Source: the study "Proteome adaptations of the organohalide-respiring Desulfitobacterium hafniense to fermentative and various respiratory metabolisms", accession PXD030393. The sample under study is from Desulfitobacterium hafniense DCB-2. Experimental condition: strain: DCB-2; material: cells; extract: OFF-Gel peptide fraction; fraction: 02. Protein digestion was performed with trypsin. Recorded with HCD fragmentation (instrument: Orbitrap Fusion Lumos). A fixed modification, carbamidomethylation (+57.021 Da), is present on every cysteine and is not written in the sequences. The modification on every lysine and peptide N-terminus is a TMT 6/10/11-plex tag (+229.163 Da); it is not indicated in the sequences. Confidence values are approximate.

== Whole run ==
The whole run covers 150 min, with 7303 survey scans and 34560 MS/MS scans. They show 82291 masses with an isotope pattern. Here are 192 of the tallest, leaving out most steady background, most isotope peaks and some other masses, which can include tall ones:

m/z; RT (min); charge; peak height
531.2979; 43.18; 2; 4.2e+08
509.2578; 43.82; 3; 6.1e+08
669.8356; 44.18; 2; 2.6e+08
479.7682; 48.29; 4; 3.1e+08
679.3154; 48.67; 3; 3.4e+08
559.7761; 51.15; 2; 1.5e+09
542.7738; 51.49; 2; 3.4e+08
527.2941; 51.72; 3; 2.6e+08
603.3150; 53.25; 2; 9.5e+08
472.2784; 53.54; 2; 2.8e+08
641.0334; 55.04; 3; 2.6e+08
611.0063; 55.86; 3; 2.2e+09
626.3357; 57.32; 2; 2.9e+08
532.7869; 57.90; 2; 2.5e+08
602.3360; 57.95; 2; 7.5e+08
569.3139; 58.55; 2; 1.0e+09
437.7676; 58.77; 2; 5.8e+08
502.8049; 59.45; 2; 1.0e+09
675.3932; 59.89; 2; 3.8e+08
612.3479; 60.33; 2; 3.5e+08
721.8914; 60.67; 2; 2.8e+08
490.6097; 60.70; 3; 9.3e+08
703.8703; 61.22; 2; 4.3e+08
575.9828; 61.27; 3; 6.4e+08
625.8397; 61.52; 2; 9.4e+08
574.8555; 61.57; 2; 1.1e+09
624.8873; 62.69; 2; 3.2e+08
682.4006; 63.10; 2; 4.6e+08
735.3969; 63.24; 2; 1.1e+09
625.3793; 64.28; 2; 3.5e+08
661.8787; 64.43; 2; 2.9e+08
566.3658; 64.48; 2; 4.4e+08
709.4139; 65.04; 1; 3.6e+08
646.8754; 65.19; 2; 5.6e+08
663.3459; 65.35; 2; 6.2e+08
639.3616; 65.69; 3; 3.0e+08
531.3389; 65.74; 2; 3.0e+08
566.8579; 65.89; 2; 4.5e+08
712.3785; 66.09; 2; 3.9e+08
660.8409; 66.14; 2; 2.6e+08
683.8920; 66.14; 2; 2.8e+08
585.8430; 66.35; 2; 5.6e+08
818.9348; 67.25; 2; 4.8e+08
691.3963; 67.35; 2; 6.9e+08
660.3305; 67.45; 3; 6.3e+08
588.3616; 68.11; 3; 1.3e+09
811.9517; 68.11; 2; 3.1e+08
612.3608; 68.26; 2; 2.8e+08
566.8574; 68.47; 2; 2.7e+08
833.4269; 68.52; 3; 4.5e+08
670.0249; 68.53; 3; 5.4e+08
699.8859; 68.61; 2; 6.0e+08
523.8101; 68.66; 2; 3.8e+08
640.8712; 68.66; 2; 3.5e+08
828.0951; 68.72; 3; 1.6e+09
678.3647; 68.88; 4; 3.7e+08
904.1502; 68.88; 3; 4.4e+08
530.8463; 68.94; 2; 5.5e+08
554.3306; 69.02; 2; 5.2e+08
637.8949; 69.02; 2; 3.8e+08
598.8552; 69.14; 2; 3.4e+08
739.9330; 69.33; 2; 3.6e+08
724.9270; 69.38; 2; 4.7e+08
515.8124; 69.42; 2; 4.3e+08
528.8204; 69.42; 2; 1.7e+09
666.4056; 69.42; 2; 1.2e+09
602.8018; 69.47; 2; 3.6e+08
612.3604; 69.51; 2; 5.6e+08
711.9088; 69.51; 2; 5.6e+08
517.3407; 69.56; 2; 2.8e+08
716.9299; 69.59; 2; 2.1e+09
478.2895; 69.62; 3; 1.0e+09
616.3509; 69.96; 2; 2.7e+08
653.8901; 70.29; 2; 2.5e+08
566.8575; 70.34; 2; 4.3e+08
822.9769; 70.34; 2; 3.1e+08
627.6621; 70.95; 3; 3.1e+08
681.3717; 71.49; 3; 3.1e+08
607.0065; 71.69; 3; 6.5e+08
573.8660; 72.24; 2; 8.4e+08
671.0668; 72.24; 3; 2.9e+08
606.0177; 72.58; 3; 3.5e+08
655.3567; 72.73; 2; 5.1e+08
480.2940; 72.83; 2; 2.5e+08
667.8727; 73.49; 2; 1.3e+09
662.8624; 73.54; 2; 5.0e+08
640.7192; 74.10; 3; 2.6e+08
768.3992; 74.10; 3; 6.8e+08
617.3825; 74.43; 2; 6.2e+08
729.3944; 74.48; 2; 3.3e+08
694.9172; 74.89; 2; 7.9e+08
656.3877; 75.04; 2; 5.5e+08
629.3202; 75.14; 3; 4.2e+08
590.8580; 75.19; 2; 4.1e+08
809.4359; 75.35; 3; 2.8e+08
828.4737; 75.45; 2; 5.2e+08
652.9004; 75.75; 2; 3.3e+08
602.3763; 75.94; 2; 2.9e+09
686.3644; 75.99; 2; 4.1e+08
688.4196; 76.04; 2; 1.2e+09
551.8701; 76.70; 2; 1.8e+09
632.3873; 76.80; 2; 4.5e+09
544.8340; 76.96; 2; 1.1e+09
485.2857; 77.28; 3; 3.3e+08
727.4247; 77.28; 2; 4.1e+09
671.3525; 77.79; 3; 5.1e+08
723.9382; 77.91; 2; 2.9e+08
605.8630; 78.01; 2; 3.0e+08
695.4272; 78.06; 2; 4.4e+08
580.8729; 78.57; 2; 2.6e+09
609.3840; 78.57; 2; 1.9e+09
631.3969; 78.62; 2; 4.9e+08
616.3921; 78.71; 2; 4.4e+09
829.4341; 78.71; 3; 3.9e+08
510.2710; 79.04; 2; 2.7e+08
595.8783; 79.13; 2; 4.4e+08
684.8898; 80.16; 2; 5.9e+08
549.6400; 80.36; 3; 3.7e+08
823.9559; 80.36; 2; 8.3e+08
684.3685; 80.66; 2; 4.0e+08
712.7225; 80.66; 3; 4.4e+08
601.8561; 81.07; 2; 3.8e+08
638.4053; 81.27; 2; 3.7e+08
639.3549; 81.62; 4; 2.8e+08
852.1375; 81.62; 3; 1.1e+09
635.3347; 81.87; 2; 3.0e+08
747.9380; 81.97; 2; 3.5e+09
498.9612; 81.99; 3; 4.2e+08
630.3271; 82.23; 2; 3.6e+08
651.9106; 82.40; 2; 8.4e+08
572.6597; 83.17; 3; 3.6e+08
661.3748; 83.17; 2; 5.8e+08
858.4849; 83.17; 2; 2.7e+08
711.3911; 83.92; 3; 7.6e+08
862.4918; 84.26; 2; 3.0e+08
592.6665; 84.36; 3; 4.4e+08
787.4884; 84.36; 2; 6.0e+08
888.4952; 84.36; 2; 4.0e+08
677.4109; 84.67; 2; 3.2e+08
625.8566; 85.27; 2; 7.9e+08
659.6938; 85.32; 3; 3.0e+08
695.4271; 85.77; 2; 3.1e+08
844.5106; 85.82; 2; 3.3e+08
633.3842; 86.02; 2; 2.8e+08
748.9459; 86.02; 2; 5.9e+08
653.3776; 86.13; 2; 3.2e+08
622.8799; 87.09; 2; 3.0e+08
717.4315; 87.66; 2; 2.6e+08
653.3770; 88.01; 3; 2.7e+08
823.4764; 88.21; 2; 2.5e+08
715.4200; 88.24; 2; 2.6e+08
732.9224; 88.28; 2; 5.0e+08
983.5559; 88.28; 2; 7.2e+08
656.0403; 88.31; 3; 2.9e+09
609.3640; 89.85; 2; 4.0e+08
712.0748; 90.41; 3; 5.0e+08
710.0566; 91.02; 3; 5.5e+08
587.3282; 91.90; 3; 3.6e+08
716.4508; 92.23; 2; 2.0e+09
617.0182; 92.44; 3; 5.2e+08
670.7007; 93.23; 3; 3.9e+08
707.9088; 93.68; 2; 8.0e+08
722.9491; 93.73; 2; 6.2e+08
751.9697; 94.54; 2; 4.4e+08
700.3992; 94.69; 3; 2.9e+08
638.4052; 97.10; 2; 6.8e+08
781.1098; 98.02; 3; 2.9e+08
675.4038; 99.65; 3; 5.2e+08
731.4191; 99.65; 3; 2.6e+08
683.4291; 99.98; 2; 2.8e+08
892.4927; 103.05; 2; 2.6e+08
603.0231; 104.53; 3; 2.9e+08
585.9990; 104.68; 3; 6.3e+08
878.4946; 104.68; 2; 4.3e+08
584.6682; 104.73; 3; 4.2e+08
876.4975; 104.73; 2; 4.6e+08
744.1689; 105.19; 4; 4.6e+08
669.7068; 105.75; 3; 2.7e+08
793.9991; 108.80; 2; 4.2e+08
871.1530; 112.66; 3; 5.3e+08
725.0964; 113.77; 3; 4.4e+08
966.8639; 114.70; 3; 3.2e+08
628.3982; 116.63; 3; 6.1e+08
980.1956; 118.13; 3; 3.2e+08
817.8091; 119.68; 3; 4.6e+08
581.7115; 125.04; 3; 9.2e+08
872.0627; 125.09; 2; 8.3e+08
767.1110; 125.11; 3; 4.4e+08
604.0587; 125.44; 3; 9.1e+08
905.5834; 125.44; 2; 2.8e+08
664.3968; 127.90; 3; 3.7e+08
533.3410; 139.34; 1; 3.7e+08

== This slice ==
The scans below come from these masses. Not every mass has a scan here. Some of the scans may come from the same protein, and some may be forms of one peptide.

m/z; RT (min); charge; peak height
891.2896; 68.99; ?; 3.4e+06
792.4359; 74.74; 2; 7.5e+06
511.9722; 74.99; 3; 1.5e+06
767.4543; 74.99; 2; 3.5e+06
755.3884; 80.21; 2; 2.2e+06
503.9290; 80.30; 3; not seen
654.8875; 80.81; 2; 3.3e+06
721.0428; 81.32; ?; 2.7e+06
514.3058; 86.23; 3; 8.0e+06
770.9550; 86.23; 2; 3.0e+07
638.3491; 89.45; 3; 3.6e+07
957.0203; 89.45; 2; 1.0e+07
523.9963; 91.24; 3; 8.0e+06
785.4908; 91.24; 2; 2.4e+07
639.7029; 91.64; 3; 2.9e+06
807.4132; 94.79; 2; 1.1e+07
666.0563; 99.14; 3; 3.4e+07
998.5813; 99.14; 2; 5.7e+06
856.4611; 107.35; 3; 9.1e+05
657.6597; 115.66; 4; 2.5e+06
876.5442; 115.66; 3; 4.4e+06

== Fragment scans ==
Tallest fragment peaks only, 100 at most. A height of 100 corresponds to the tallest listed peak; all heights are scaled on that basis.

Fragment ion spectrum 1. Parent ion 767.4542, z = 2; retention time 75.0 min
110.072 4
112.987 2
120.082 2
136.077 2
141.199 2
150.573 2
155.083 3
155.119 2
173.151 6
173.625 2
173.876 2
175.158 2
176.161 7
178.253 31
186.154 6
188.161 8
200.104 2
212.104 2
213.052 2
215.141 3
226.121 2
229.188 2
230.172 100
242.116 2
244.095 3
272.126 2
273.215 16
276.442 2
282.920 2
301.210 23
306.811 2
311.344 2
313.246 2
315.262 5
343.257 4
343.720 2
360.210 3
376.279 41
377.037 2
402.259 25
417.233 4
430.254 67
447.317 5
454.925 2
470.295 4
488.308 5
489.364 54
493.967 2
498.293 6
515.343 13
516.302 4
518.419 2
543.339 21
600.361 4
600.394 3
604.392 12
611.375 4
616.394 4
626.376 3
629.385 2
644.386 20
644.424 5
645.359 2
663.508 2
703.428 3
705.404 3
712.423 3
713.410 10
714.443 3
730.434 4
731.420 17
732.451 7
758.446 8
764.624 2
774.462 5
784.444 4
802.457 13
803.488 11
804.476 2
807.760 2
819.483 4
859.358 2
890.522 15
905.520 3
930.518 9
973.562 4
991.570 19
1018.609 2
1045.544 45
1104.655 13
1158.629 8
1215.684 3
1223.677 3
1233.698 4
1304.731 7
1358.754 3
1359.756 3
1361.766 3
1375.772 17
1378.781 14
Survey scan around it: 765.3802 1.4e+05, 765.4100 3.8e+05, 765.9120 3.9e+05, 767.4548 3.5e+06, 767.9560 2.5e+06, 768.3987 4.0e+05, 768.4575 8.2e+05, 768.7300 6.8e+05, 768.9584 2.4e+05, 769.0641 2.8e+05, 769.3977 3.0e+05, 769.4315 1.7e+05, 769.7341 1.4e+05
Proposed sequence: AEITSAQDLK (0.99)
Protein: TRAP dicarboxylate transporter-DctP subunit (Dhaf_1241, B8G183)
Peaks accounted for: 230.172 = tag ion, 430.254 = b(2), 489.364 = y(2), 1045.544 = b(8), 376.279 = y(1), 402.259 = a(2), 301.210 = b(1), 543.339 = b(3), 644.386 = b(4), 991.570 = y(7), 731.420 = b(5), 273.215 = a(1), 890.522 = y(6), 802.457 = b(6), 1104.655 = y(8), 515.343 = a(3), 604.392 = y(3), 803.488 = y(5), 713.410 = b(5)-18, 930.518 = b(7), 1158.629 = b(9), 758.446 = p-18^2+, 732.451 = y(4), 774.462 = a(6), 784.444 = b(6)-18, 973.562 = y(7)-18, 1233.698 = y(9), 616.394 = a(4), 714.443 = y(4)-18, 626.376 = b(4)-18, 703.428 = a(5), 1215.684 = y(9)-18, 215.141 = internal IT, 244.095 = internal QD, 200.104 = internal AQ

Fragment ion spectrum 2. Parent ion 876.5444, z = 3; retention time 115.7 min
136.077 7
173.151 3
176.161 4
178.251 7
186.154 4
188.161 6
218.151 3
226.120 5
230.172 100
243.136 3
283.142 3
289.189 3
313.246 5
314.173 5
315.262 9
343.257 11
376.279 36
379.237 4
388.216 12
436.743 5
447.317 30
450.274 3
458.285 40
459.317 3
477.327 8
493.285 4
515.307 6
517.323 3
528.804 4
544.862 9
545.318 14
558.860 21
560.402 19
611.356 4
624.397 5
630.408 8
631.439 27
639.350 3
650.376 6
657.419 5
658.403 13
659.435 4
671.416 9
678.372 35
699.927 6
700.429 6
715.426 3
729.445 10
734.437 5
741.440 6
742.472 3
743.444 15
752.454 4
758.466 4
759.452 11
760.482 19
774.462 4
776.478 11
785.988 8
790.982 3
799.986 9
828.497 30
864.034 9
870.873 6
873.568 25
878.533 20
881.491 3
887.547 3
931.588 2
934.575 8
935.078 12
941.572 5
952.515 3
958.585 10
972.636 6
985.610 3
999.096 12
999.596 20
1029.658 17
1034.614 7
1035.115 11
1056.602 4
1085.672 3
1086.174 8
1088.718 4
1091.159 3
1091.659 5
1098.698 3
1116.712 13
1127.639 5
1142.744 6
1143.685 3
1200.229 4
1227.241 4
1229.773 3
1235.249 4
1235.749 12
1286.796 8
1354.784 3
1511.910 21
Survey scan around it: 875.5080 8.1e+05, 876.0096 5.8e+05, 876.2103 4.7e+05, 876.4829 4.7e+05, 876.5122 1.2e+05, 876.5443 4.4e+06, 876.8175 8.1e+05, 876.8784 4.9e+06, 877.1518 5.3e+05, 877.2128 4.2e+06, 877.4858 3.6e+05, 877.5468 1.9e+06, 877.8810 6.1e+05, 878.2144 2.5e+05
Proposed sequence: LDSLTKPQGSLGVLEALAK (0.99)
Protein: Nicotinate-nucleotide--dimethylbenzimidazole phosphoribosyltransferase (cobT, B8G2F3)
Peaks accounted for: 230.172 = tag ion, 458.285 = b(2), 376.279 = y(1), 447.317 = y(2), 828.497 = b(12)^2+, 631.439 = y(4), 873.568 = y(6), 558.860 = b(6)^2+, 1511.910 = y(13), 999.596 = b(15)^2+ M+1, 560.402 = y(3), 760.482 = y(5), 1029.658 = y(8), 743.444 = b(10)^2+, 545.318 = b(3), 1116.712 = b(6), 658.403 = b(4), 999.096 = b(15)^2+, 935.078 = b(14)^2+ M+1, 343.257 = b(1), 1035.115 = b(16)^2+ M+1, 759.452 = b(5), 671.416 = b(8)^2+, 799.986 = b(11)^2+, 315.262 = a(1), 934.575 = b(14)^2+, 1286.796 = y(11), 630.408 = a(4), 1034.614 = b(16)^2+, 870.873 = p-17^3+, 700.429 = b(9)^2+ M+1, 1142.744 = y(9), 699.927 = b(9)^2+, 972.636 = y(7), 741.440 = b(5)-18, 734.437 = b(10)-18^2+, 226.120 = internal PQ, 314.173 = internal LEA, 1091.659 = b(17)^2+ M+1, 1088.718 = a(6), 659.435 = internal SLTK, 1229.773 = y(10), 517.323 = a(3), 459.317 = internal TK, 283.142 = internal PQG, 1091.159 = b(17)^2+, 243.136 = internal LE, 985.610 = y(15)^2+, 790.982 = b(11)-18^2+, 1098.698 = b(6)-18, 742.472 = y(5)-18, 1085.672 = y(17)^2+

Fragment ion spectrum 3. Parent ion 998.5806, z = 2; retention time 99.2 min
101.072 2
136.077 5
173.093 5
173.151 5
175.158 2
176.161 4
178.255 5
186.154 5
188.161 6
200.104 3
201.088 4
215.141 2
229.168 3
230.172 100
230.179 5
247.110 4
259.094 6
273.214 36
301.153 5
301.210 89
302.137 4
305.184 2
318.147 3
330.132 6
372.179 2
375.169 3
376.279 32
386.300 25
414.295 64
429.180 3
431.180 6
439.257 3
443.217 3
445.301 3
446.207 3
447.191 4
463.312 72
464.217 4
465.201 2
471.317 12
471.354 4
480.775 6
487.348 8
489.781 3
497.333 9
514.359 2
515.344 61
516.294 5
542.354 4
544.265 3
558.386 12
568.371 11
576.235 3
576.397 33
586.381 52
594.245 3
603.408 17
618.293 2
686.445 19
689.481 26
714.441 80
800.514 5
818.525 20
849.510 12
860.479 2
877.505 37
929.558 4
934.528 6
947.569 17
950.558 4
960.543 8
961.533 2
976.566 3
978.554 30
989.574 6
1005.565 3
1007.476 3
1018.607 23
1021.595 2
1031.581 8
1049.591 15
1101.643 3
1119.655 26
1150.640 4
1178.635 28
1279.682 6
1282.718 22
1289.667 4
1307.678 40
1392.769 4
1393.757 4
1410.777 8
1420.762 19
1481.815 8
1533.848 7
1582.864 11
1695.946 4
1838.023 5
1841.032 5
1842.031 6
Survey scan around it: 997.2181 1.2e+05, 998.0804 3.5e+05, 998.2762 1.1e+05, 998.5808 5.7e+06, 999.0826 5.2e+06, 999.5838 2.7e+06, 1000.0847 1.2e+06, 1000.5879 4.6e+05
Proposed sequence: AITAQYTAEELISK (0.99)
Protein: Band 7 protein (Dhaf_0815, B8FWZ2)
Peaks accounted for: 230.172 = tag ion, 301.210 = b(1), 714.441 = b(5), 463.312 = y(2), 414.295 = b(2), 515.344 = b(3), 586.381 = b(4), 1307.678 = b(10), 877.505 = b(6), 273.214 = a(1), 576.397 = y(3), 376.279 = y(1), 978.554 = b(7), 1178.635 = b(9), 689.481 = y(4), 1119.655 = y(8), 386.300 = a(2), 1018.607 = y(7), 1282.718 = y(9), 818.525 = y(5), 1420.762 = b(11), 686.445 = a(5), 947.569 = y(6), 1049.591 = b(8), 849.510 = a(6), 558.386 = y(3)-18, 568.371 = b(4)-18, 1582.864 = y(12), 497.333 = b(3)-18, 487.348 = a(3), 1410.777 = y(10), 1481.815 = y(11), 1031.581 = b(8)-18, 960.543 = b(7)-18, 1533.848 = b(12), 1279.682 = a(10), 431.180 = internal TAEE, 330.132 = internal AEE, 989.574 = p-18^2+, 259.094 = internal EE, 301.153 = internal TAQ, 136.077 = imm(Y), 800.514 = y(5)-18, 173.093 = internal TA, 1393.757 = y(10)-17, 201.088 = internal AE, 302.137 = internal TAE, 1392.769 = y(10)-18, 929.558 = y(6)-18, 950.558 = a(7), 1289.667 = b(10)-18, 464.217 = internal TAQY, 1695.946 = y(13), 1150.640 = a(9), 200.104 = internal AQ, 1101.643 = y(8)-18, 443.217 = internal AEEL, 445.301 = y(2)-18, 372.179 = internal EEL, 961.533 = b(7)-17, 101.072 = imm(Q), 465.201 = internal YTAE, 215.141 = internal IT, 1021.595 = a(8), 860.479 = b(6)-17

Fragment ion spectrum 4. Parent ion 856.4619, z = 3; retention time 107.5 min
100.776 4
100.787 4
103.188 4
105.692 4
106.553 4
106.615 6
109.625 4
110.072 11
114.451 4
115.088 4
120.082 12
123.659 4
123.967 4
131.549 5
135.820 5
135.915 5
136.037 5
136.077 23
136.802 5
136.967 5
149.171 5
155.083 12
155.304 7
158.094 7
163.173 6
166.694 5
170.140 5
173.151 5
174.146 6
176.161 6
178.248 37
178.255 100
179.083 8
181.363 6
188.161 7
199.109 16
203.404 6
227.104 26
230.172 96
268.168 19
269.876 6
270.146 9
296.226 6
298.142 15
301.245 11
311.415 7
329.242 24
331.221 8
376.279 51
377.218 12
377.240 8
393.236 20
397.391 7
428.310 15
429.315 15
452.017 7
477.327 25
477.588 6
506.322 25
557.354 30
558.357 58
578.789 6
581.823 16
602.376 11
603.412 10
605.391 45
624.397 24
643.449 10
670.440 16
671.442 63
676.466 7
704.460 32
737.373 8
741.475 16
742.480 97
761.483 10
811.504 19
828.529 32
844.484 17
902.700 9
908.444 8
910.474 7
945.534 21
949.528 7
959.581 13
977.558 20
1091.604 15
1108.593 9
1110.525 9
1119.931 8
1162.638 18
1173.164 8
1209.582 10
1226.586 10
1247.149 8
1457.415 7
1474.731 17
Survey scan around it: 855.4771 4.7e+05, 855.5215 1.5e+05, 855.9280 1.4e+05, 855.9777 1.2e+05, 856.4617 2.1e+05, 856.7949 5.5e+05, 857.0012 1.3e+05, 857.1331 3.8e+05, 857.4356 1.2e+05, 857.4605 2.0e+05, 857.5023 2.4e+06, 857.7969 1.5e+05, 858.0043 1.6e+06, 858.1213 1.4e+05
Proposed sequence: YLVVGTDNAPEAYTGYFTK (0.99)
Protein: NH(3)-dependent NAD(+) synthetase (nadE, B8FWX5)
Peaks accounted for: 230.172 = tag ion, 376.279 = y(1), 605.391 = b(3), 704.460 = b(4), 506.322 = b(2), 477.327 = y(2), 624.397 = y(3), 136.077 = imm(Y), 945.534 = y(6), 393.236 = b(1), 977.558 = b(7), 1162.638 = b(9), 844.484 = y(5), 1091.604 = b(8), 298.142 = internal APE, 120.082 = imm(F), 761.483 = b(5), 1108.593 = y(7), 676.466 = a(4)

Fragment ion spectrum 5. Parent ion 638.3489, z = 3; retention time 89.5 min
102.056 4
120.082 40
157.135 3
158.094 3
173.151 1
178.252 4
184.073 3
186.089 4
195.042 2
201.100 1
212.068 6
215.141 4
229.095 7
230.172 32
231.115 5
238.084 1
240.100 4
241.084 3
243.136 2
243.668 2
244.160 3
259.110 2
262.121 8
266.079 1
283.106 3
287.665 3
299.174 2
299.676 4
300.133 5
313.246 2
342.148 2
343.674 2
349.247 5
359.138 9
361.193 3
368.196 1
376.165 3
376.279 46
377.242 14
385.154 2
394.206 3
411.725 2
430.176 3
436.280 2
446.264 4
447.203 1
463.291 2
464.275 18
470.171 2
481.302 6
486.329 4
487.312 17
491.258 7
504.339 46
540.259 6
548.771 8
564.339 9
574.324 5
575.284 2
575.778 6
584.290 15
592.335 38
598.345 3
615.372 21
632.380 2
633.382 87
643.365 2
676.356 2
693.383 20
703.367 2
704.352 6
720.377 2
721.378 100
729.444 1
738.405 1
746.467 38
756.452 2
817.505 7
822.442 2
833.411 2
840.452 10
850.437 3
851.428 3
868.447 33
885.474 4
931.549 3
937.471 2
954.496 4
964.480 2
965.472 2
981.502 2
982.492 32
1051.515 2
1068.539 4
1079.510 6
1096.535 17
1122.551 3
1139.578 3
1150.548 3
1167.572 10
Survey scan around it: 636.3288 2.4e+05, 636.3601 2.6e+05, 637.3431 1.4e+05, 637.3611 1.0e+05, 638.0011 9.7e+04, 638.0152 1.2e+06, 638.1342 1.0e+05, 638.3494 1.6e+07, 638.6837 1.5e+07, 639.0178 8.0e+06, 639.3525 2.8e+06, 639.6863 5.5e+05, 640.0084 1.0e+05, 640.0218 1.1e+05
Proposed sequence: FSQEFNNAIEQK (0.99)
Protein: Band 7 protein (Dhaf_0815, B8FWZ2)
Peaks accounted for: 721.378 = b(4), 633.382 = y(3), 376.279 = y(1), 504.339 = y(2), 120.082 = imm(F), 592.335 = b(3), 746.467 = y(4), 868.447 = b(5), 230.172 = tag ion, 982.492 = b(6), 615.372 = y(3)-18, 693.383 = a(4), 464.275 = b(2), 1096.535 = b(7), 487.312 = y(2)-17, 377.242 = b(1), 1167.572 = b(8), 840.452 = a(5), 564.339 = a(3), 262.121 = internal FN, 229.095 = internal NN, 817.505 = y(5), 704.352 = b(4)-17, 1079.510 = b(7)-17, 300.133 = internal NNA, 349.247 = a(1), 574.324 = b(3)-18, 102.056 = imm(E), 446.264 = b(2)-18, 954.496 = a(6), 186.089 = internal NA, 1068.539 = a(7), 215.141 = internal IE-28, 486.329 = y(2)-18, 158.094 = internal NA-28, 1139.578 = a(8), 1150.548 = b(8)-17, 850.437 = b(5)-18, 931.549 = y(6), 376.165 = internal FNN, 851.428 = b(5)-17, 244.160 = y(2)-17^2+, 436.280 = a(2), 965.472 = b(6)-17, 243.136 = internal IE, 964.480 = b(6)-18, 703.367 = b(4)-18, 299.174 = internal NAI, 201.100 = internal NN-28, 447.203 = internal FNNA, 729.444 = y(4)-17

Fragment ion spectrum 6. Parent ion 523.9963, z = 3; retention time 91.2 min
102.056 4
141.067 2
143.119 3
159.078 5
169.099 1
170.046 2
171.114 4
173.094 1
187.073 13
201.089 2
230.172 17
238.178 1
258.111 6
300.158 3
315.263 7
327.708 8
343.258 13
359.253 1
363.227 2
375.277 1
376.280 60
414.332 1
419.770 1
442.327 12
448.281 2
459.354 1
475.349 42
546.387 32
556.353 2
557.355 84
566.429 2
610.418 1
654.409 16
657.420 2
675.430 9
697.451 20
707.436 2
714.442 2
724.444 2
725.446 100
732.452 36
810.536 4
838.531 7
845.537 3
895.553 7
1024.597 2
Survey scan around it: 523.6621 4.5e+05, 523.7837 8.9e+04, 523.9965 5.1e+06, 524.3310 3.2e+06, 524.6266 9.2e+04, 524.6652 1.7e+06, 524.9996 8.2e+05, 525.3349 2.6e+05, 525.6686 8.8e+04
Proposed sequence: IVDPAIGEAVK (0.99)
Protein: Band 7 protein (Dhaf_0815, B8FWZ2)
Peaks accounted for: 725.446 = b(5), 557.355 = b(3), 376.280 = y(1), 475.349 = y(2), 732.452 = y(5), 546.387 = y(3), 697.451 = a(5), 230.172 = tag ion, 654.409 = b(4), 343.258 = b(1), 187.073 = internal GE, 442.327 = b(2), 675.430 = y(4), 315.263 = a(1), 838.531 = b(6), 895.553 = b(7), 258.111 = internal GEA, 159.078 = internal GE-28, 171.114 = internal IG, 102.056 = imm(E), 810.536 = a(6), 143.119 = internal IG-28, 845.537 = y(6), 300.158 = internal IGE, 714.442 = y(5)-18, 707.436 = b(5)-18, 657.420 = y(4)-18, 1024.597 = b(8), 201.089 = internal EA, 414.332 = a(2), 173.094 = internal EA-28, 238.178 = y(2)^2+, 359.253 = y(1)-17, 169.099 = internal PA

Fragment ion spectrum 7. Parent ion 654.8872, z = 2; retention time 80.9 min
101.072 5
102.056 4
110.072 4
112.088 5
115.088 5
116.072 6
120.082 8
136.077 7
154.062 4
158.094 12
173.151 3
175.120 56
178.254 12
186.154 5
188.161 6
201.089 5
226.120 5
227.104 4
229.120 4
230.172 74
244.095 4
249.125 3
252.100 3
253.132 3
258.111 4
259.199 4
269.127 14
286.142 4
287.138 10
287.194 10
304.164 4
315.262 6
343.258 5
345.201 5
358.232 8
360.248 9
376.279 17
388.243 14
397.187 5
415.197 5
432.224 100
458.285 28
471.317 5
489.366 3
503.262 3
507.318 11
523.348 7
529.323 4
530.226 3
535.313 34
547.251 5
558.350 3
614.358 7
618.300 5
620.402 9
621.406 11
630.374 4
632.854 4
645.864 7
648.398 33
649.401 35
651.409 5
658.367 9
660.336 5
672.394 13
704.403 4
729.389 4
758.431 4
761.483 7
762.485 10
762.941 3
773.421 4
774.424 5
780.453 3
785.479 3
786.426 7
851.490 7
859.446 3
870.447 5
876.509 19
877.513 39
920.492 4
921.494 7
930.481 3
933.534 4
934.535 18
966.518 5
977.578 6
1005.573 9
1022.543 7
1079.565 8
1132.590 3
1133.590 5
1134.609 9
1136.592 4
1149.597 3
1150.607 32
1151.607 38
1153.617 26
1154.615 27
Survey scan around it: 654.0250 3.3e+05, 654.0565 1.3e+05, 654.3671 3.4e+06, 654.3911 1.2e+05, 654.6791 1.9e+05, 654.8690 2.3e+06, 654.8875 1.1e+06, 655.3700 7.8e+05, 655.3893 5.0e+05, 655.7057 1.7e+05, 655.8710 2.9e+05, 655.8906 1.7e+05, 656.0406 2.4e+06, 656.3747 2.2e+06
Proposed sequence: LDAEQFK (0.90)
Protein: TRAP dicarboxylate transporter-DctP subunit (Dhaf_1241, B8G183)
Peaks accounted for: 230.172 = tag ion, 458.285 = b(2), 376.279 = y(1), 658.367 = b(4), 120.082 = imm(F), 523.348 = y(2), 786.426 = b(5), 851.490 = y(5), 315.262 = a(1), 966.518 = y(6), 343.258 = b(1), 651.409 = y(3), 101.072 = imm(Q), 529.323 = b(3), 102.056 = imm(E), 630.374 = a(4), 758.431 = a(5), 780.453 = y(4)
Likely co-fragmented peptide: DIPEADKPTVYAGAISNQGGR/4 at m/z 655.11, with 175.120 = y(1), 618.300 = y(6), 859.446 = y(9), 870.447 = b(6), 930.481 = y(10)

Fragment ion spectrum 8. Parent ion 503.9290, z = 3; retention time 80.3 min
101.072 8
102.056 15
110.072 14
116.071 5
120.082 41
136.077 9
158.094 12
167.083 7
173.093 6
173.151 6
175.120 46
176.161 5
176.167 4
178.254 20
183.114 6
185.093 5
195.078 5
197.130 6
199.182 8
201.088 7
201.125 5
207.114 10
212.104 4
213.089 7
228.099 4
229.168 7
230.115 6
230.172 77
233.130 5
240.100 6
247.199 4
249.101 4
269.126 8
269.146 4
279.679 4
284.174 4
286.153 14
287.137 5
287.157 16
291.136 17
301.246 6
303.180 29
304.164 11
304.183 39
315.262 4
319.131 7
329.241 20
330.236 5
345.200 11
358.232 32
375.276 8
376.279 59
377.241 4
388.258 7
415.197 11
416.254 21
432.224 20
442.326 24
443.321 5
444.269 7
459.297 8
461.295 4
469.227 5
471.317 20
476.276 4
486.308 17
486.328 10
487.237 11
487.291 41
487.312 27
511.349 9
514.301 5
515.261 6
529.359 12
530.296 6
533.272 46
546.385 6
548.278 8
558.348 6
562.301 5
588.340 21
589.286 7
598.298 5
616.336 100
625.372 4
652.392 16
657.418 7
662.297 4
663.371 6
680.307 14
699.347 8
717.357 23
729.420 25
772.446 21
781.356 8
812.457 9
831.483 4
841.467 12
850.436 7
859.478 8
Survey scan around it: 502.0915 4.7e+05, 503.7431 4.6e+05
Proposed sequence: WAELTM[Oxidation]TQER (0.99)
Protein: Carbon monoxide dehydrogenase (Dhaf_3792, B8FRP8)
Peaks accounted for: 616.336 = b(3), 230.172 = tag ion, 175.120 = y(1), 533.272 = y(4), 487.291 = b(2), 729.420 = b(4), 717.357 = y(6)-64, 588.340 = a(3), 416.254 = b(1), 432.224 = y(3), 102.056 = imm(E), 286.153 = y(2)-18, 680.307 = y(5), 158.094 = y(1)-17, 415.197 = y(3)-17, 304.164 = y(2), 812.457 = b(5)-18, 101.072 = imm(Q), 781.356 = y(6), 459.297 = a(2), 388.258 = a(1), 515.261 = y(4)-18, 287.137 = y(2)-17, 662.297 = y(5)-18

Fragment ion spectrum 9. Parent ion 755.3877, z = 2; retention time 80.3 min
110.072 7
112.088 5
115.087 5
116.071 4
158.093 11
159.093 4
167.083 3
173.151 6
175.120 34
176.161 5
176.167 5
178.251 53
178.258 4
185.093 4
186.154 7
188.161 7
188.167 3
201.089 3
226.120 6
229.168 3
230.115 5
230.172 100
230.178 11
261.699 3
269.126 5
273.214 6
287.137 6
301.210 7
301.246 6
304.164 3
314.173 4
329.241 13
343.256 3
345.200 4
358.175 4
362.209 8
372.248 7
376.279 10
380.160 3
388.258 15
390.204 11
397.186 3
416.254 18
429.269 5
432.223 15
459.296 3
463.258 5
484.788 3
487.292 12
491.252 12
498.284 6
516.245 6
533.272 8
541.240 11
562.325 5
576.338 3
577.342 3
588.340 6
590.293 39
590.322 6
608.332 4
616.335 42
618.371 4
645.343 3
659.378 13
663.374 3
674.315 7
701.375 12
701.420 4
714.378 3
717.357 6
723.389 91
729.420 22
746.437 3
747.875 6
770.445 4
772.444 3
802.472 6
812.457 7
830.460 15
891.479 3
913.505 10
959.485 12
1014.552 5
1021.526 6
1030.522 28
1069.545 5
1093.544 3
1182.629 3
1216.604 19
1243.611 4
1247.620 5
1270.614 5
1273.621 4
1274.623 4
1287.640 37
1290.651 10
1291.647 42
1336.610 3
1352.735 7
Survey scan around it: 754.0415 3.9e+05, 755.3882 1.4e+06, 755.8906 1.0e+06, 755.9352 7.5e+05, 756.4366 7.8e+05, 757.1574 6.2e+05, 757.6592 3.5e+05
Same neutral mass as scan 8, in a different charge state and at about the same time. The peaks in common include scan 8's b(1), b(2), b(3), b(4), y(1), y(2), y(3) and y(4).
Proposed sequence: WAELTM[Oxidation]TQER (0.99)
Protein: Carbon monoxide dehydrogenase (Dhaf_3792, B8FRP8)
Peaks accounted for: 230.172 = tag ion, 723.389 = p-64^2+, 616.335 = b(3), 175.120 = y(1), 1030.522 = y(9)-64, 729.420 = b(4), 416.254 = b(1), 432.223 = y(3), 388.258 = a(1), 830.460 = b(5), 487.292 = b(2), 959.485 = b(6)-18, 158.093 = y(1)-17, 913.505 = b(6)-64, 533.272 = y(4), 812.457 = b(5)-18, 588.340 = a(3), 516.245 = y(4)-17, 717.357 = y(6)-64, 802.472 = a(5), 287.137 = y(2)-17, 112.088 = imm(R-17), 1014.552 = b(7)-64, 701.420 = a(4), 159.093 = imm(W), 314.173 = internal AEL, 459.296 = a(2), 304.164 = y(2)

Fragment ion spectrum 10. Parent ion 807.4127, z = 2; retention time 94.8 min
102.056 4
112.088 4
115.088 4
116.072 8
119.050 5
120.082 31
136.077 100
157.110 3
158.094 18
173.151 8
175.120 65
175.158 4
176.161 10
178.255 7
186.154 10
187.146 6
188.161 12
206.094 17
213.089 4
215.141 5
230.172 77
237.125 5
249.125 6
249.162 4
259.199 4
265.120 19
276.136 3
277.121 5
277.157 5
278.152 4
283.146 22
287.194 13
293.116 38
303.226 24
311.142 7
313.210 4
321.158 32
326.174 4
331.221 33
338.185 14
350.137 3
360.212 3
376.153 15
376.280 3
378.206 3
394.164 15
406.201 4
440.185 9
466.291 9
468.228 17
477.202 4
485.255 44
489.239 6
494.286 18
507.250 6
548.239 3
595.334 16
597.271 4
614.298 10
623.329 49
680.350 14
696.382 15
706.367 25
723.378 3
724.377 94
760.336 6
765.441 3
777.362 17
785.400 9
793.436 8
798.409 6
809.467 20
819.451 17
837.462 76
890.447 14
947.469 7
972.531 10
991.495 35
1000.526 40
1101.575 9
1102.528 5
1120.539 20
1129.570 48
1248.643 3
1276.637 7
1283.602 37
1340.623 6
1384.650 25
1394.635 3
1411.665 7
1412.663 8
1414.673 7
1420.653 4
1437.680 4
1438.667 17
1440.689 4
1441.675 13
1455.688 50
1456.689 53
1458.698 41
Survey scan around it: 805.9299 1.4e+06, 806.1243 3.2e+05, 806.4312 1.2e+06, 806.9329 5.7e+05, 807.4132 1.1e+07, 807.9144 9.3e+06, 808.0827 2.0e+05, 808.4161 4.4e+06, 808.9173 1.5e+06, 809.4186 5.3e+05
Proposed sequence: TYETIYEFYR (0.99)
Protein: TRAP dicarboxylate transporter-DctP subunit (Dhaf_1241, B8G183)
Peaks accounted for: 136.077 = imm(Y), 724.377 = b(4), 230.172 = tag ion, 837.462 = b(5), 175.120 = y(1), 623.329 = b(3), 1129.570 = b(7), 485.255 = y(3), 1000.526 = b(6), 293.116 = internal YE, 1283.602 = y(9), 991.495 = y(7), 331.221 = b(1), 321.158 = y(2)-17, 120.082 = imm(F), 706.367 = b(4)-18, 303.226 = a(1), 283.146 = internal FY-28, 1120.539 = y(8), 809.467 = a(5), 265.120 = internal YE-28, 158.094 = y(1)-17, 494.286 = b(2), 777.362 = y(5), 819.451 = b(5)-18, 468.228 = y(3)-17, 595.334 = a(3), 394.164 = internal YET, 696.382 = a(4), 376.153 = internal YET-18, 890.447 = y(6), 338.185 = y(2), 972.531 = a(6), 614.298 = y(4), 1101.575 = a(7), 440.185 = internal YEF, 466.291 = a(2), 1276.637 = b(8), 311.142 = internal FY, 507.250 = internal YETI, 760.336 = y(5)-17, 187.146 = internal TI-28, 798.409 = p-18^2+, 249.125 = internal EF-28, 215.141 = internal TI, 277.121 = internal EF, 277.157 = internal IY, 1102.528 = y(8)-18, 249.162 = internal IY-28, 406.201 = internal IYE, 112.088 = imm(R-17), 597.271 = y(4)-17, 102.056 = imm(E), 157.110 = y(1)-18, 378.206 = internal TIY, 1248.643 = a(8)

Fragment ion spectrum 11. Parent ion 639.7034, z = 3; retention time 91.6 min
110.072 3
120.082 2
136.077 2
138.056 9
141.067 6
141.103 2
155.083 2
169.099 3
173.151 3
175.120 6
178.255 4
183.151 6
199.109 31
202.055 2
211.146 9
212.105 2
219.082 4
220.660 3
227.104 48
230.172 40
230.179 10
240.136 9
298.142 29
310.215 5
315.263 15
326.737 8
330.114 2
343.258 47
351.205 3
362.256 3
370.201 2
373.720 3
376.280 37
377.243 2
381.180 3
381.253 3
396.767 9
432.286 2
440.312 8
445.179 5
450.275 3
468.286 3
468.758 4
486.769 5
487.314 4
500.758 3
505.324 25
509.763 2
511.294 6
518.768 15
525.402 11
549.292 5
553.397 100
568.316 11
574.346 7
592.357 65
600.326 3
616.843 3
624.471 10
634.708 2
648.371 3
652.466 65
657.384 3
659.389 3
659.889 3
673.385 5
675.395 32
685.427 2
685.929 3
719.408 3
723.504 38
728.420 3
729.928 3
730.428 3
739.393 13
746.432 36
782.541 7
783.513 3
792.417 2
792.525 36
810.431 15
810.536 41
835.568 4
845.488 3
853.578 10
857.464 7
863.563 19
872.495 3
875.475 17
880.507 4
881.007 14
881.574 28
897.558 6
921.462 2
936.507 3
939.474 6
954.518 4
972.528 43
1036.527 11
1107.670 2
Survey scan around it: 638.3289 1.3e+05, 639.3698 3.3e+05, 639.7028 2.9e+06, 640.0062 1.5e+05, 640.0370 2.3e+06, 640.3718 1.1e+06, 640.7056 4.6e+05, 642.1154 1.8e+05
Proposed sequence: LPLVASAPEAM[Oxidation]SEK (0.99)
Protein: Carbon monoxide dehydrogenase (Dhaf_3792, B8FRP8)
Peaks accounted for: 553.397 = b(3), 592.357 = y(3), 652.466 = b(4), 227.104 = internal PE, 343.258 = b(1), 972.528 = y(7)-64, 810.536 = b(6), 230.172 = tag ion, 723.504 = b(5), 376.280 = y(1), 746.432 = y(5)-64, 792.525 = b(6)-18, 675.395 = y(4)-64, 199.109 = internal PE-28, 298.142 = internal APE, 881.574 = b(7), 505.324 = y(2), 863.563 = b(7)-18, 875.475 = y(6)-64, 315.263 = a(1), 518.768 = y(7)^2+, 810.431 = y(5), 739.393 = y(4), 1036.527 = y(7), 525.402 = a(3), 624.471 = a(4), 853.578 = a(7), 211.146 = internal PL, 440.312 = b(2), 574.346 = y(3)-18, 782.541 = a(6), 939.474 = y(6), 183.151 = internal PL-28, 486.769 = y(7)-64^2+, 310.215 = internal PLV, 445.179 = internal PEAM[Oxidation], 487.314 = y(2)-18, 219.082 = internal AM[Oxidation], 381.253 = internal PLVA, 468.286 = internal PLVAS, 169.099 = internal AP, 509.763 = y(7)-18^2+, 921.462 = y(6)-18, 792.417 = y(5)-18, 1107.670 = b(9), 141.103 = internal AP-28, 370.201 = y(4)^2+

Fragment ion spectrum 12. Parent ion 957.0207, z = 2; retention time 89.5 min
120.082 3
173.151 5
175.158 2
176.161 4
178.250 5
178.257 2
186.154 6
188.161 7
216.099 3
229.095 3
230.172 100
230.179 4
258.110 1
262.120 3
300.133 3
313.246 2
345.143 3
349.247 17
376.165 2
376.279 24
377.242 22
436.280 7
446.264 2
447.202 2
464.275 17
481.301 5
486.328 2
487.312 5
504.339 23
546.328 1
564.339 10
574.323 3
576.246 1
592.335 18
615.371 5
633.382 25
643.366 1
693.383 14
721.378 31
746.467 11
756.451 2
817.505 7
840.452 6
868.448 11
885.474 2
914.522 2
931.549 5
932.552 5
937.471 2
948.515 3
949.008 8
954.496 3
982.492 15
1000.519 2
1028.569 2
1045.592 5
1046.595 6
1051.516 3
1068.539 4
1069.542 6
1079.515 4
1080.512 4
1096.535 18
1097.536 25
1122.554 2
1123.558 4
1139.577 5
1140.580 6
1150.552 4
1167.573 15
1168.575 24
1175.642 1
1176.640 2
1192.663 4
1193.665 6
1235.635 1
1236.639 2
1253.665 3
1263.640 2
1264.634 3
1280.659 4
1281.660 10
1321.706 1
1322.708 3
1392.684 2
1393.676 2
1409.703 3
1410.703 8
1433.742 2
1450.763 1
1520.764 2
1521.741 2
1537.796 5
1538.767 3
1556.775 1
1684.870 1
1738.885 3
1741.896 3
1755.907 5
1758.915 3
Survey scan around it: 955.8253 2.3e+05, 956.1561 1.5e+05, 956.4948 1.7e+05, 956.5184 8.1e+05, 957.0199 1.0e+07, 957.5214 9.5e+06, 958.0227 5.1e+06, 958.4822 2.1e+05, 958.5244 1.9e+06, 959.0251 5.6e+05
The same neutral mass as scan 5, in a different charge state and at about the same time. Shared peaks include that scan's b(7), b(8), y(1), y(2), y(3), y(4), y(5) and y(6).
Proposed sequence: FSQEFNNAIEQK (0.99)
Protein: Band 7 protein (Dhaf_0815, B8FWZ2)
Peaks accounted for: 230.172 = tag ion, 721.378 = b(4), 633.382 = y(3), 1097.536 = b(7) M+1, 376.279 = y(1), 504.339 = y(2), 377.242 = b(1), 1096.535 = b(7), 592.335 = b(3), 349.247 = a(1), 464.275 = b(2), 1167.573 = b(8), 982.492 = b(6), 693.383 = a(4), 746.467 = y(4), 868.448 = b(5), 564.339 = a(3), 436.280 = a(2), 817.505 = y(5), 840.452 = a(5), 1140.580 = a(8) M+1, 1046.595 = y(7) M+1, 615.371 = y(3)-18, 487.312 = y(2)-17, 932.552 = y(6) M+1, 931.549 = y(6), 1045.592 = y(7), 1139.577 = a(8), 1280.659 = b(9), 1150.552 = b(8)-17, 1080.512 = b(7)-17 M+1, 1079.515 = b(7)-17, 1192.663 = y(8), 1068.539 = a(7), 574.323 = b(3)-18, 120.082 = imm(F), 300.133 = internal NNA, 216.099 = internal SQ, 948.515 = p-17^2+, 262.120 = internal FN, 345.143 = internal SQE, 1409.703 = b(10), 229.095 = internal NN, 954.496 = a(6), 914.522 = y(6)-17, 486.328 = y(2)-18, 446.264 = b(2)-18, 1028.569 = y(7)-17, 1393.676 = b(10)-17 M+1, 447.202 = internal FNNA, 1263.640 = b(9)-17, 1176.640 = y(8)-17 M+1, 1392.684 = b(10)-17, 376.165 = internal FNN, 1321.706 = y(9), 1175.642 = y(8)-17, 258.110 = internal QE

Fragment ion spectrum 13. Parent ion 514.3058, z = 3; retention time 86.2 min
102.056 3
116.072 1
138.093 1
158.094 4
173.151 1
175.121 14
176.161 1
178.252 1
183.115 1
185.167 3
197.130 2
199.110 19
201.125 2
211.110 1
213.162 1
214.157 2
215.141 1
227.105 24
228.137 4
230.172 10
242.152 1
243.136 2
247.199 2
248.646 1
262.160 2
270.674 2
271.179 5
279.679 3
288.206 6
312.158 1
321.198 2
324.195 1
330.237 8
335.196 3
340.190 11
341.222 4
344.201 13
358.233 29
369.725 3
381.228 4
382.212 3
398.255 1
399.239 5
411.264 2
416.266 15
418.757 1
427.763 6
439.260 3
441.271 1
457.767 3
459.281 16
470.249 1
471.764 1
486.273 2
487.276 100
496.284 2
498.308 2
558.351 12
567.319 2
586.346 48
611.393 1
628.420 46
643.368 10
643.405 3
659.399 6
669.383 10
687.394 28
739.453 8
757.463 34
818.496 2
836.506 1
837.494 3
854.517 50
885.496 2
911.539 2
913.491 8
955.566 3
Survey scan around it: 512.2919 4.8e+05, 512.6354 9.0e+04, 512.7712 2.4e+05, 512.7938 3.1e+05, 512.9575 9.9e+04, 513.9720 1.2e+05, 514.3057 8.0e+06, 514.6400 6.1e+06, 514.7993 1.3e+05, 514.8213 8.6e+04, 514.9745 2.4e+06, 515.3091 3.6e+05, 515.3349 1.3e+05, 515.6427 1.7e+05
Proposed sequence: QEVTPELVQLR (0.99)
Protein: Band 7 protein (Dhaf_0815, B8FWZ2)
Peaks accounted for: 487.276 = b(2), 854.517 = y(7), 586.346 = b(3), 628.420 = y(5), 757.463 = y(6), 358.233 = b(1), 687.394 = b(4), 227.105 = internal PE, 199.110 = internal TP, 459.281 = a(2), 416.266 = y(3), 175.121 = y(1), 558.351 = a(3), 340.190 = internal PEL, 230.172 = tag ion, 669.383 = b(4)-18, 330.237 = a(1), 739.453 = y(6)-18, 913.491 = b(6), 427.763 = y(7)^2+, 659.399 = a(4), 288.206 = y(2), 399.239 = y(3)-17, 271.179 = y(2)-17, 341.222 = internal LVQ, 158.094 = y(1)-17, 228.137 = internal VQ, 102.056 = imm(E), 439.260 = internal PELV, 955.566 = y(8), 185.167 = internal LV-28, 837.494 = y(7)-17, 201.125 = internal VT, 885.496 = a(6), 243.136 = internal EL, 567.319 = internal PELVQ, 498.308 = y(4)-17, 214.157 = internal QL-28, 183.115 = internal VT-18, 213.162 = internal LV, 418.757 = y(7)-18^2+, 470.249 = b(2)-17, 398.255 = y(3)-18, 611.393 = y(5)-17, 215.141 = internal EL-28, 836.506 = y(7)-18, 242.152 = internal QL

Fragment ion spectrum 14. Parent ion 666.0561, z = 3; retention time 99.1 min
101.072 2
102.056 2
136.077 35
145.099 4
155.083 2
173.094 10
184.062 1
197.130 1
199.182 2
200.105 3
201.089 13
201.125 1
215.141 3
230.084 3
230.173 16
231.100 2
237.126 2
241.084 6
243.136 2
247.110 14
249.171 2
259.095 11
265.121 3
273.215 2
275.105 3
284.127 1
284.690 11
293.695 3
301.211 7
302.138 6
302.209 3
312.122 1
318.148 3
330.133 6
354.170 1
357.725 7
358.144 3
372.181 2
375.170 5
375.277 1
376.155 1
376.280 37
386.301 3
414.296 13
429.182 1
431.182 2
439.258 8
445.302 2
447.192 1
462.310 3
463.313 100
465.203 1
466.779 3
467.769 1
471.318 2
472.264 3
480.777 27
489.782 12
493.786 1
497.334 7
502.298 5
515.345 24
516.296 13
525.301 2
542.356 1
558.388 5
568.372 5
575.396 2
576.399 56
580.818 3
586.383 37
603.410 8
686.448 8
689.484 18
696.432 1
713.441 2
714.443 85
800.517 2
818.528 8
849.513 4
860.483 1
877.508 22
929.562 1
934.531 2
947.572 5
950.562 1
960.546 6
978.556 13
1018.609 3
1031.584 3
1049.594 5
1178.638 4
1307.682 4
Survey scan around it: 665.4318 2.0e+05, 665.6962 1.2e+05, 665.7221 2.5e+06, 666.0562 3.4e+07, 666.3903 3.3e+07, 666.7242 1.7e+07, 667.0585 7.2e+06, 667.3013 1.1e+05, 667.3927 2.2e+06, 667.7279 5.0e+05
The same neutral mass as scan 3, at another charge and at about the same time. Shared peaks include scan 3's b(10), y(1), y(2), y(3), y(4), y(5), y(6) and y(7).
Proposed sequence: AITAQYTAEELISK (0.99)
Protein: Band 7 protein (Dhaf_0815, B8FWZ2)
Peaks accounted for: 463.313 = y(2), 714.443 = b(5), 576.399 = y(3), 586.383 = b(4), 376.280 = y(1), 136.077 = imm(Y), 515.345 = b(3), 877.508 = b(6), 689.484 = y(4), 230.173 = tag ion, 247.110 = internal YT-18, 978.556 = b(7), 201.089 = internal AE, 414.296 = b(2), 259.095 = internal EE, 173.094 = internal TA, 686.448 = a(5), 818.528 = y(5), 497.334 = b(3)-18, 301.211 = b(1), 302.138 = internal TAE, 241.084 = internal EE-18, 330.133 = internal AEE, 960.546 = b(7)-18, 947.572 = y(6), 1049.594 = b(8), 568.372 = b(4)-18, 558.388 = y(3)-18, 1307.682 = b(10), 1178.638 = b(9), 849.513 = a(6), 145.099 = internal TA-28, 265.121 = internal YT, 200.105 = internal AQ, 1018.609 = y(7), 215.141 = internal IT, 386.301 = a(2), 1031.584 = b(8)-18, 102.056 = imm(E), 101.072 = imm(Q), 237.126 = internal YT-28, 231.100 = internal EE-28, 431.182 = internal TAEE, 800.517 = y(5)-18, 273.215 = a(1), 155.083 = internal TA-18, 445.302 = y(2)-18, 243.136 = internal EL, 372.181 = internal EEL, 465.203 = internal YTAE, 312.122 = internal AEE-18, 950.562 = a(7), 929.562 = y(6)-18, 284.127 = internal TAE-18, 354.170 = internal EEL-18, 197.130 = internal IT-18, 201.125 = internal IS, 696.432 = b(5)-18, 860.483 = b(6)-17

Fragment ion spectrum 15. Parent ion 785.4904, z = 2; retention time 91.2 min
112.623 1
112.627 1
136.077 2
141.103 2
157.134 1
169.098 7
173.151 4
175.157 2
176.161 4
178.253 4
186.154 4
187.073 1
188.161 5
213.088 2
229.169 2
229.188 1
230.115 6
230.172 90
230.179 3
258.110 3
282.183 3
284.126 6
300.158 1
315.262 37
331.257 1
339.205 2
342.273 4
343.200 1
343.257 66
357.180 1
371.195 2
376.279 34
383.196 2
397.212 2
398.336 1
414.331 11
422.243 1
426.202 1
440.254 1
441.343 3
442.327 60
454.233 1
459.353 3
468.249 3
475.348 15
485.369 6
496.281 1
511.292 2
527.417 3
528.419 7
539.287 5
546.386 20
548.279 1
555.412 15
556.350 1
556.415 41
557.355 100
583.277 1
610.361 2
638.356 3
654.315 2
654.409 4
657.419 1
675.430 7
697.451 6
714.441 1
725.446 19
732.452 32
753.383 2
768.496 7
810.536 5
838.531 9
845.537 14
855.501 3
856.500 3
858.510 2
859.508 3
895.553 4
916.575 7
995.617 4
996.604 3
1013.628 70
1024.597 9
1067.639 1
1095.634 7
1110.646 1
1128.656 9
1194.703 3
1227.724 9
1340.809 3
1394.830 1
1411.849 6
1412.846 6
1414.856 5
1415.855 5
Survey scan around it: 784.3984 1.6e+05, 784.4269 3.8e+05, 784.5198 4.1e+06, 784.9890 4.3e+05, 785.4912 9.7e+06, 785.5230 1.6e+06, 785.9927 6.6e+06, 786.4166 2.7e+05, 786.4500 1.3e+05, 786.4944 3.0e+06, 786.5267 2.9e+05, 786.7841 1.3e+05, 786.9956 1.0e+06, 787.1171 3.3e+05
Same neutral mass as scan 6, in a different charge state and at about the same time. Recurring here: that scan's b(7), b(8), y(1), y(2), y(3), y(4), y(5) and y(6).
Proposed sequence: IVDPAIGEAVK (0.99)
Protein: Band 7 protein (Dhaf_0815, B8FWZ2)
Peaks accounted for: 557.355 = b(3), 230.172 = tag ion, 1013.628 = y(8), 343.257 = b(1), 442.327 = b(2), 315.262 = a(1), 376.279 = y(1), 732.452 = y(5), 546.386 = y(3), 725.446 = b(5), 475.348 = y(2), 845.537 = y(6), 414.331 = a(2), 1024.597 = b(8), 1128.656 = y(9), 1227.724 = y(10), 838.531 = b(6), 916.575 = y(7), 675.430 = y(4), 1095.634 = b(9), 169.098 = internal PA, 697.451 = a(5), 284.126 = internal DPA, 539.287 = internal PAIGEA, 810.536 = a(6), 895.553 = b(7), 654.409 = b(4), 995.617 = y(8)-18, 282.183 = internal PAI, 468.249 = internal PAIGE, 1194.703 = b(10), 258.110 = internal GEA, 996.604 = y(8)-17, 141.103 = internal PA-28, 383.196 = internal VDPA, 213.088 = internal DP, 339.205 = internal PAIG, 371.195 = internal AIGE, 397.212 = internal DPAI, 714.441 = y(5)-18, 300.158 = internal IGE, 187.073 = internal GE, 357.180 = internal GEAV, 1110.646 = y(9)-18, 1067.639 = a(9), 657.419 = y(4)-18

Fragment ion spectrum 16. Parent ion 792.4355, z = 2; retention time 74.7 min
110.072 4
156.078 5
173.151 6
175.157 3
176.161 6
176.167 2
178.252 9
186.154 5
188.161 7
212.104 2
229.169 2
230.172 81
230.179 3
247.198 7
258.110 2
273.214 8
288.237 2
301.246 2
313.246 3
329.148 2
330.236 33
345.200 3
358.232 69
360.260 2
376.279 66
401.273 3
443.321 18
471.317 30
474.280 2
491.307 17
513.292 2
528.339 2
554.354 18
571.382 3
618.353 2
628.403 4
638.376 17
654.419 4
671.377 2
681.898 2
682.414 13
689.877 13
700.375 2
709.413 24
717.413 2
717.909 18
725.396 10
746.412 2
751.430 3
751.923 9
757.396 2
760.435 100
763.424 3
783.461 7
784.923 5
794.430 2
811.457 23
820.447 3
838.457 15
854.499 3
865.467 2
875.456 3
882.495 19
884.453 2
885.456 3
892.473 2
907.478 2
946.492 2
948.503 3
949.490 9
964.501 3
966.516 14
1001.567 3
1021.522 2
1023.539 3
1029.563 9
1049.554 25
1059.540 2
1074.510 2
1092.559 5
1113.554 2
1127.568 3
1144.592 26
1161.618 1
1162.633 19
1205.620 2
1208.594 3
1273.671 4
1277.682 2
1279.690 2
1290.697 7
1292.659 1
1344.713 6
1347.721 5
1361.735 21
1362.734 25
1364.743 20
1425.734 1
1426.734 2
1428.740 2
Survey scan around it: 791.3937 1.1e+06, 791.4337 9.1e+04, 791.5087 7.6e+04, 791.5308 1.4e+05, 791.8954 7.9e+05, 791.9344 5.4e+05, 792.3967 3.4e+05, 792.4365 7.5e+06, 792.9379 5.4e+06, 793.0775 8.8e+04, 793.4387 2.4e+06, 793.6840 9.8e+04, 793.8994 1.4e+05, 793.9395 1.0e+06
Proposed sequence: QLM[Oxidation]QEAFDK (0.99)
Protein: TRAP dicarboxylate transporter-DctP subunit (Dhaf_1241, B8G183)
Peaks accounted for: 760.435 = p-64^2+, 230.172 = tag ion, 358.232 = b(1), 376.279 = y(1), 330.236 = a(1), 471.317 = b(2), 1144.592 = b(8)-64, 1049.554 = y(7)-64, 709.413 = y(4), 811.457 = b(5)-64, 1162.633 = y(8)-64, 882.495 = b(6)-64, 443.321 = a(2), 554.354 = b(3)-64, 491.307 = y(2), 638.376 = y(3), 838.457 = y(5), 966.516 = y(6), 682.414 = b(4)-64, 1029.563 = b(7)-64, 949.490 = y(6)-17, 820.447 = y(5)-18, 875.456 = b(5), 948.503 = y(6)-18, 1208.594 = b(8), 618.353 = b(3), 946.492 = b(6), 329.148 = internal QEA, 746.412 = b(4), 474.280 = y(2)-17, 1113.554 = y(7)

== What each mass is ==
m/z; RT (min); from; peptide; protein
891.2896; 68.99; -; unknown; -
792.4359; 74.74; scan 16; QLM[Oxidation]QEAFDK; TRAP dicarboxylate transporter-DctP subunit (B8G183)
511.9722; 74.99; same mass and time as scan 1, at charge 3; AEITSAQDLK; TRAP dicarboxylate transporter-DctP subunit (B8G183)
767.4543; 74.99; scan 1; AEITSAQDLK; TRAP dicarboxylate transporter-DctP subunit (B8G183)
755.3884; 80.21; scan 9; WAELTM[Oxidation]TQER; Carbon monoxide dehydrogenase (B8FRP8)
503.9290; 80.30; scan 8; WAELTM[Oxidation]TQER; Carbon monoxide dehydrogenase (B8FRP8)
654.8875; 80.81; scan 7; LDAEQFK; TRAP dicarboxylate transporter-DctP subunit (B8G183)
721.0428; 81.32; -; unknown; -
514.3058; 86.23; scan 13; QEVTPELVQLR; Band 7 protein (B8FWZ2)
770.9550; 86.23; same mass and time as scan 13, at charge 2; QEVTPELVQLR; Band 7 protein (B8FWZ2)
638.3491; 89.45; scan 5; FSQEFNNAIEQK; Band 7 protein (B8FWZ2)
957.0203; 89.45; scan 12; FSQEFNNAIEQK; Band 7 protein (B8FWZ2)
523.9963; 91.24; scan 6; IVDPAIGEAVK; Band 7 protein (B8FWZ2)
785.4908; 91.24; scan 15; IVDPAIGEAVK; Band 7 protein (B8FWZ2)
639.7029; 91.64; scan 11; LPLVASAPEAM[Oxidation]SEK; Carbon monoxide dehydrogenase (B8FRP8)
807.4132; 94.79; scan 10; TYETIYEFYR; TRAP dicarboxylate transporter-DctP subunit (B8G183)
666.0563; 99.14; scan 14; AITAQYTAEELISK; Band 7 protein (B8FWZ2)
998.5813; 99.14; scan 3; AITAQYTAEELISK; Band 7 protein (B8FWZ2)
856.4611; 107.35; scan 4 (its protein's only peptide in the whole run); YLVVGTDNAPEAYTGYFTK; nadE (rests on one peptide)
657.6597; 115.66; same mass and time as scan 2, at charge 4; LDSLTKPQGSLGVLEALAK; cobT
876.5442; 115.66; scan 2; LDSLTKPQGSLGVLEALAK; cobT

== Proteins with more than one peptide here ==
- Scans 1, 7, 10 and 16: 4 peptides of TRAP dicarboxylate transporter-DctP subunit (Dhaf_1241, B8G183). These scans cover residues 144-152, 287-296, 309-315 and 341-350 of its 385 residues.
- Scans 3, 5, 6, 12, 13, 14 and 15: 4 peptides of Band 7 protein (Dhaf_0815, B8FWZ2). These scans cover residues 127-151, 184-195 and 235-245 of its 278 residues.
- Scans 8, 9 and 11: 2 peptides of Carbon monoxide dehydrogenase (Dhaf_3792, B8FRP8). These scans cover residues 163-172 and 551-564 of its 635 residues.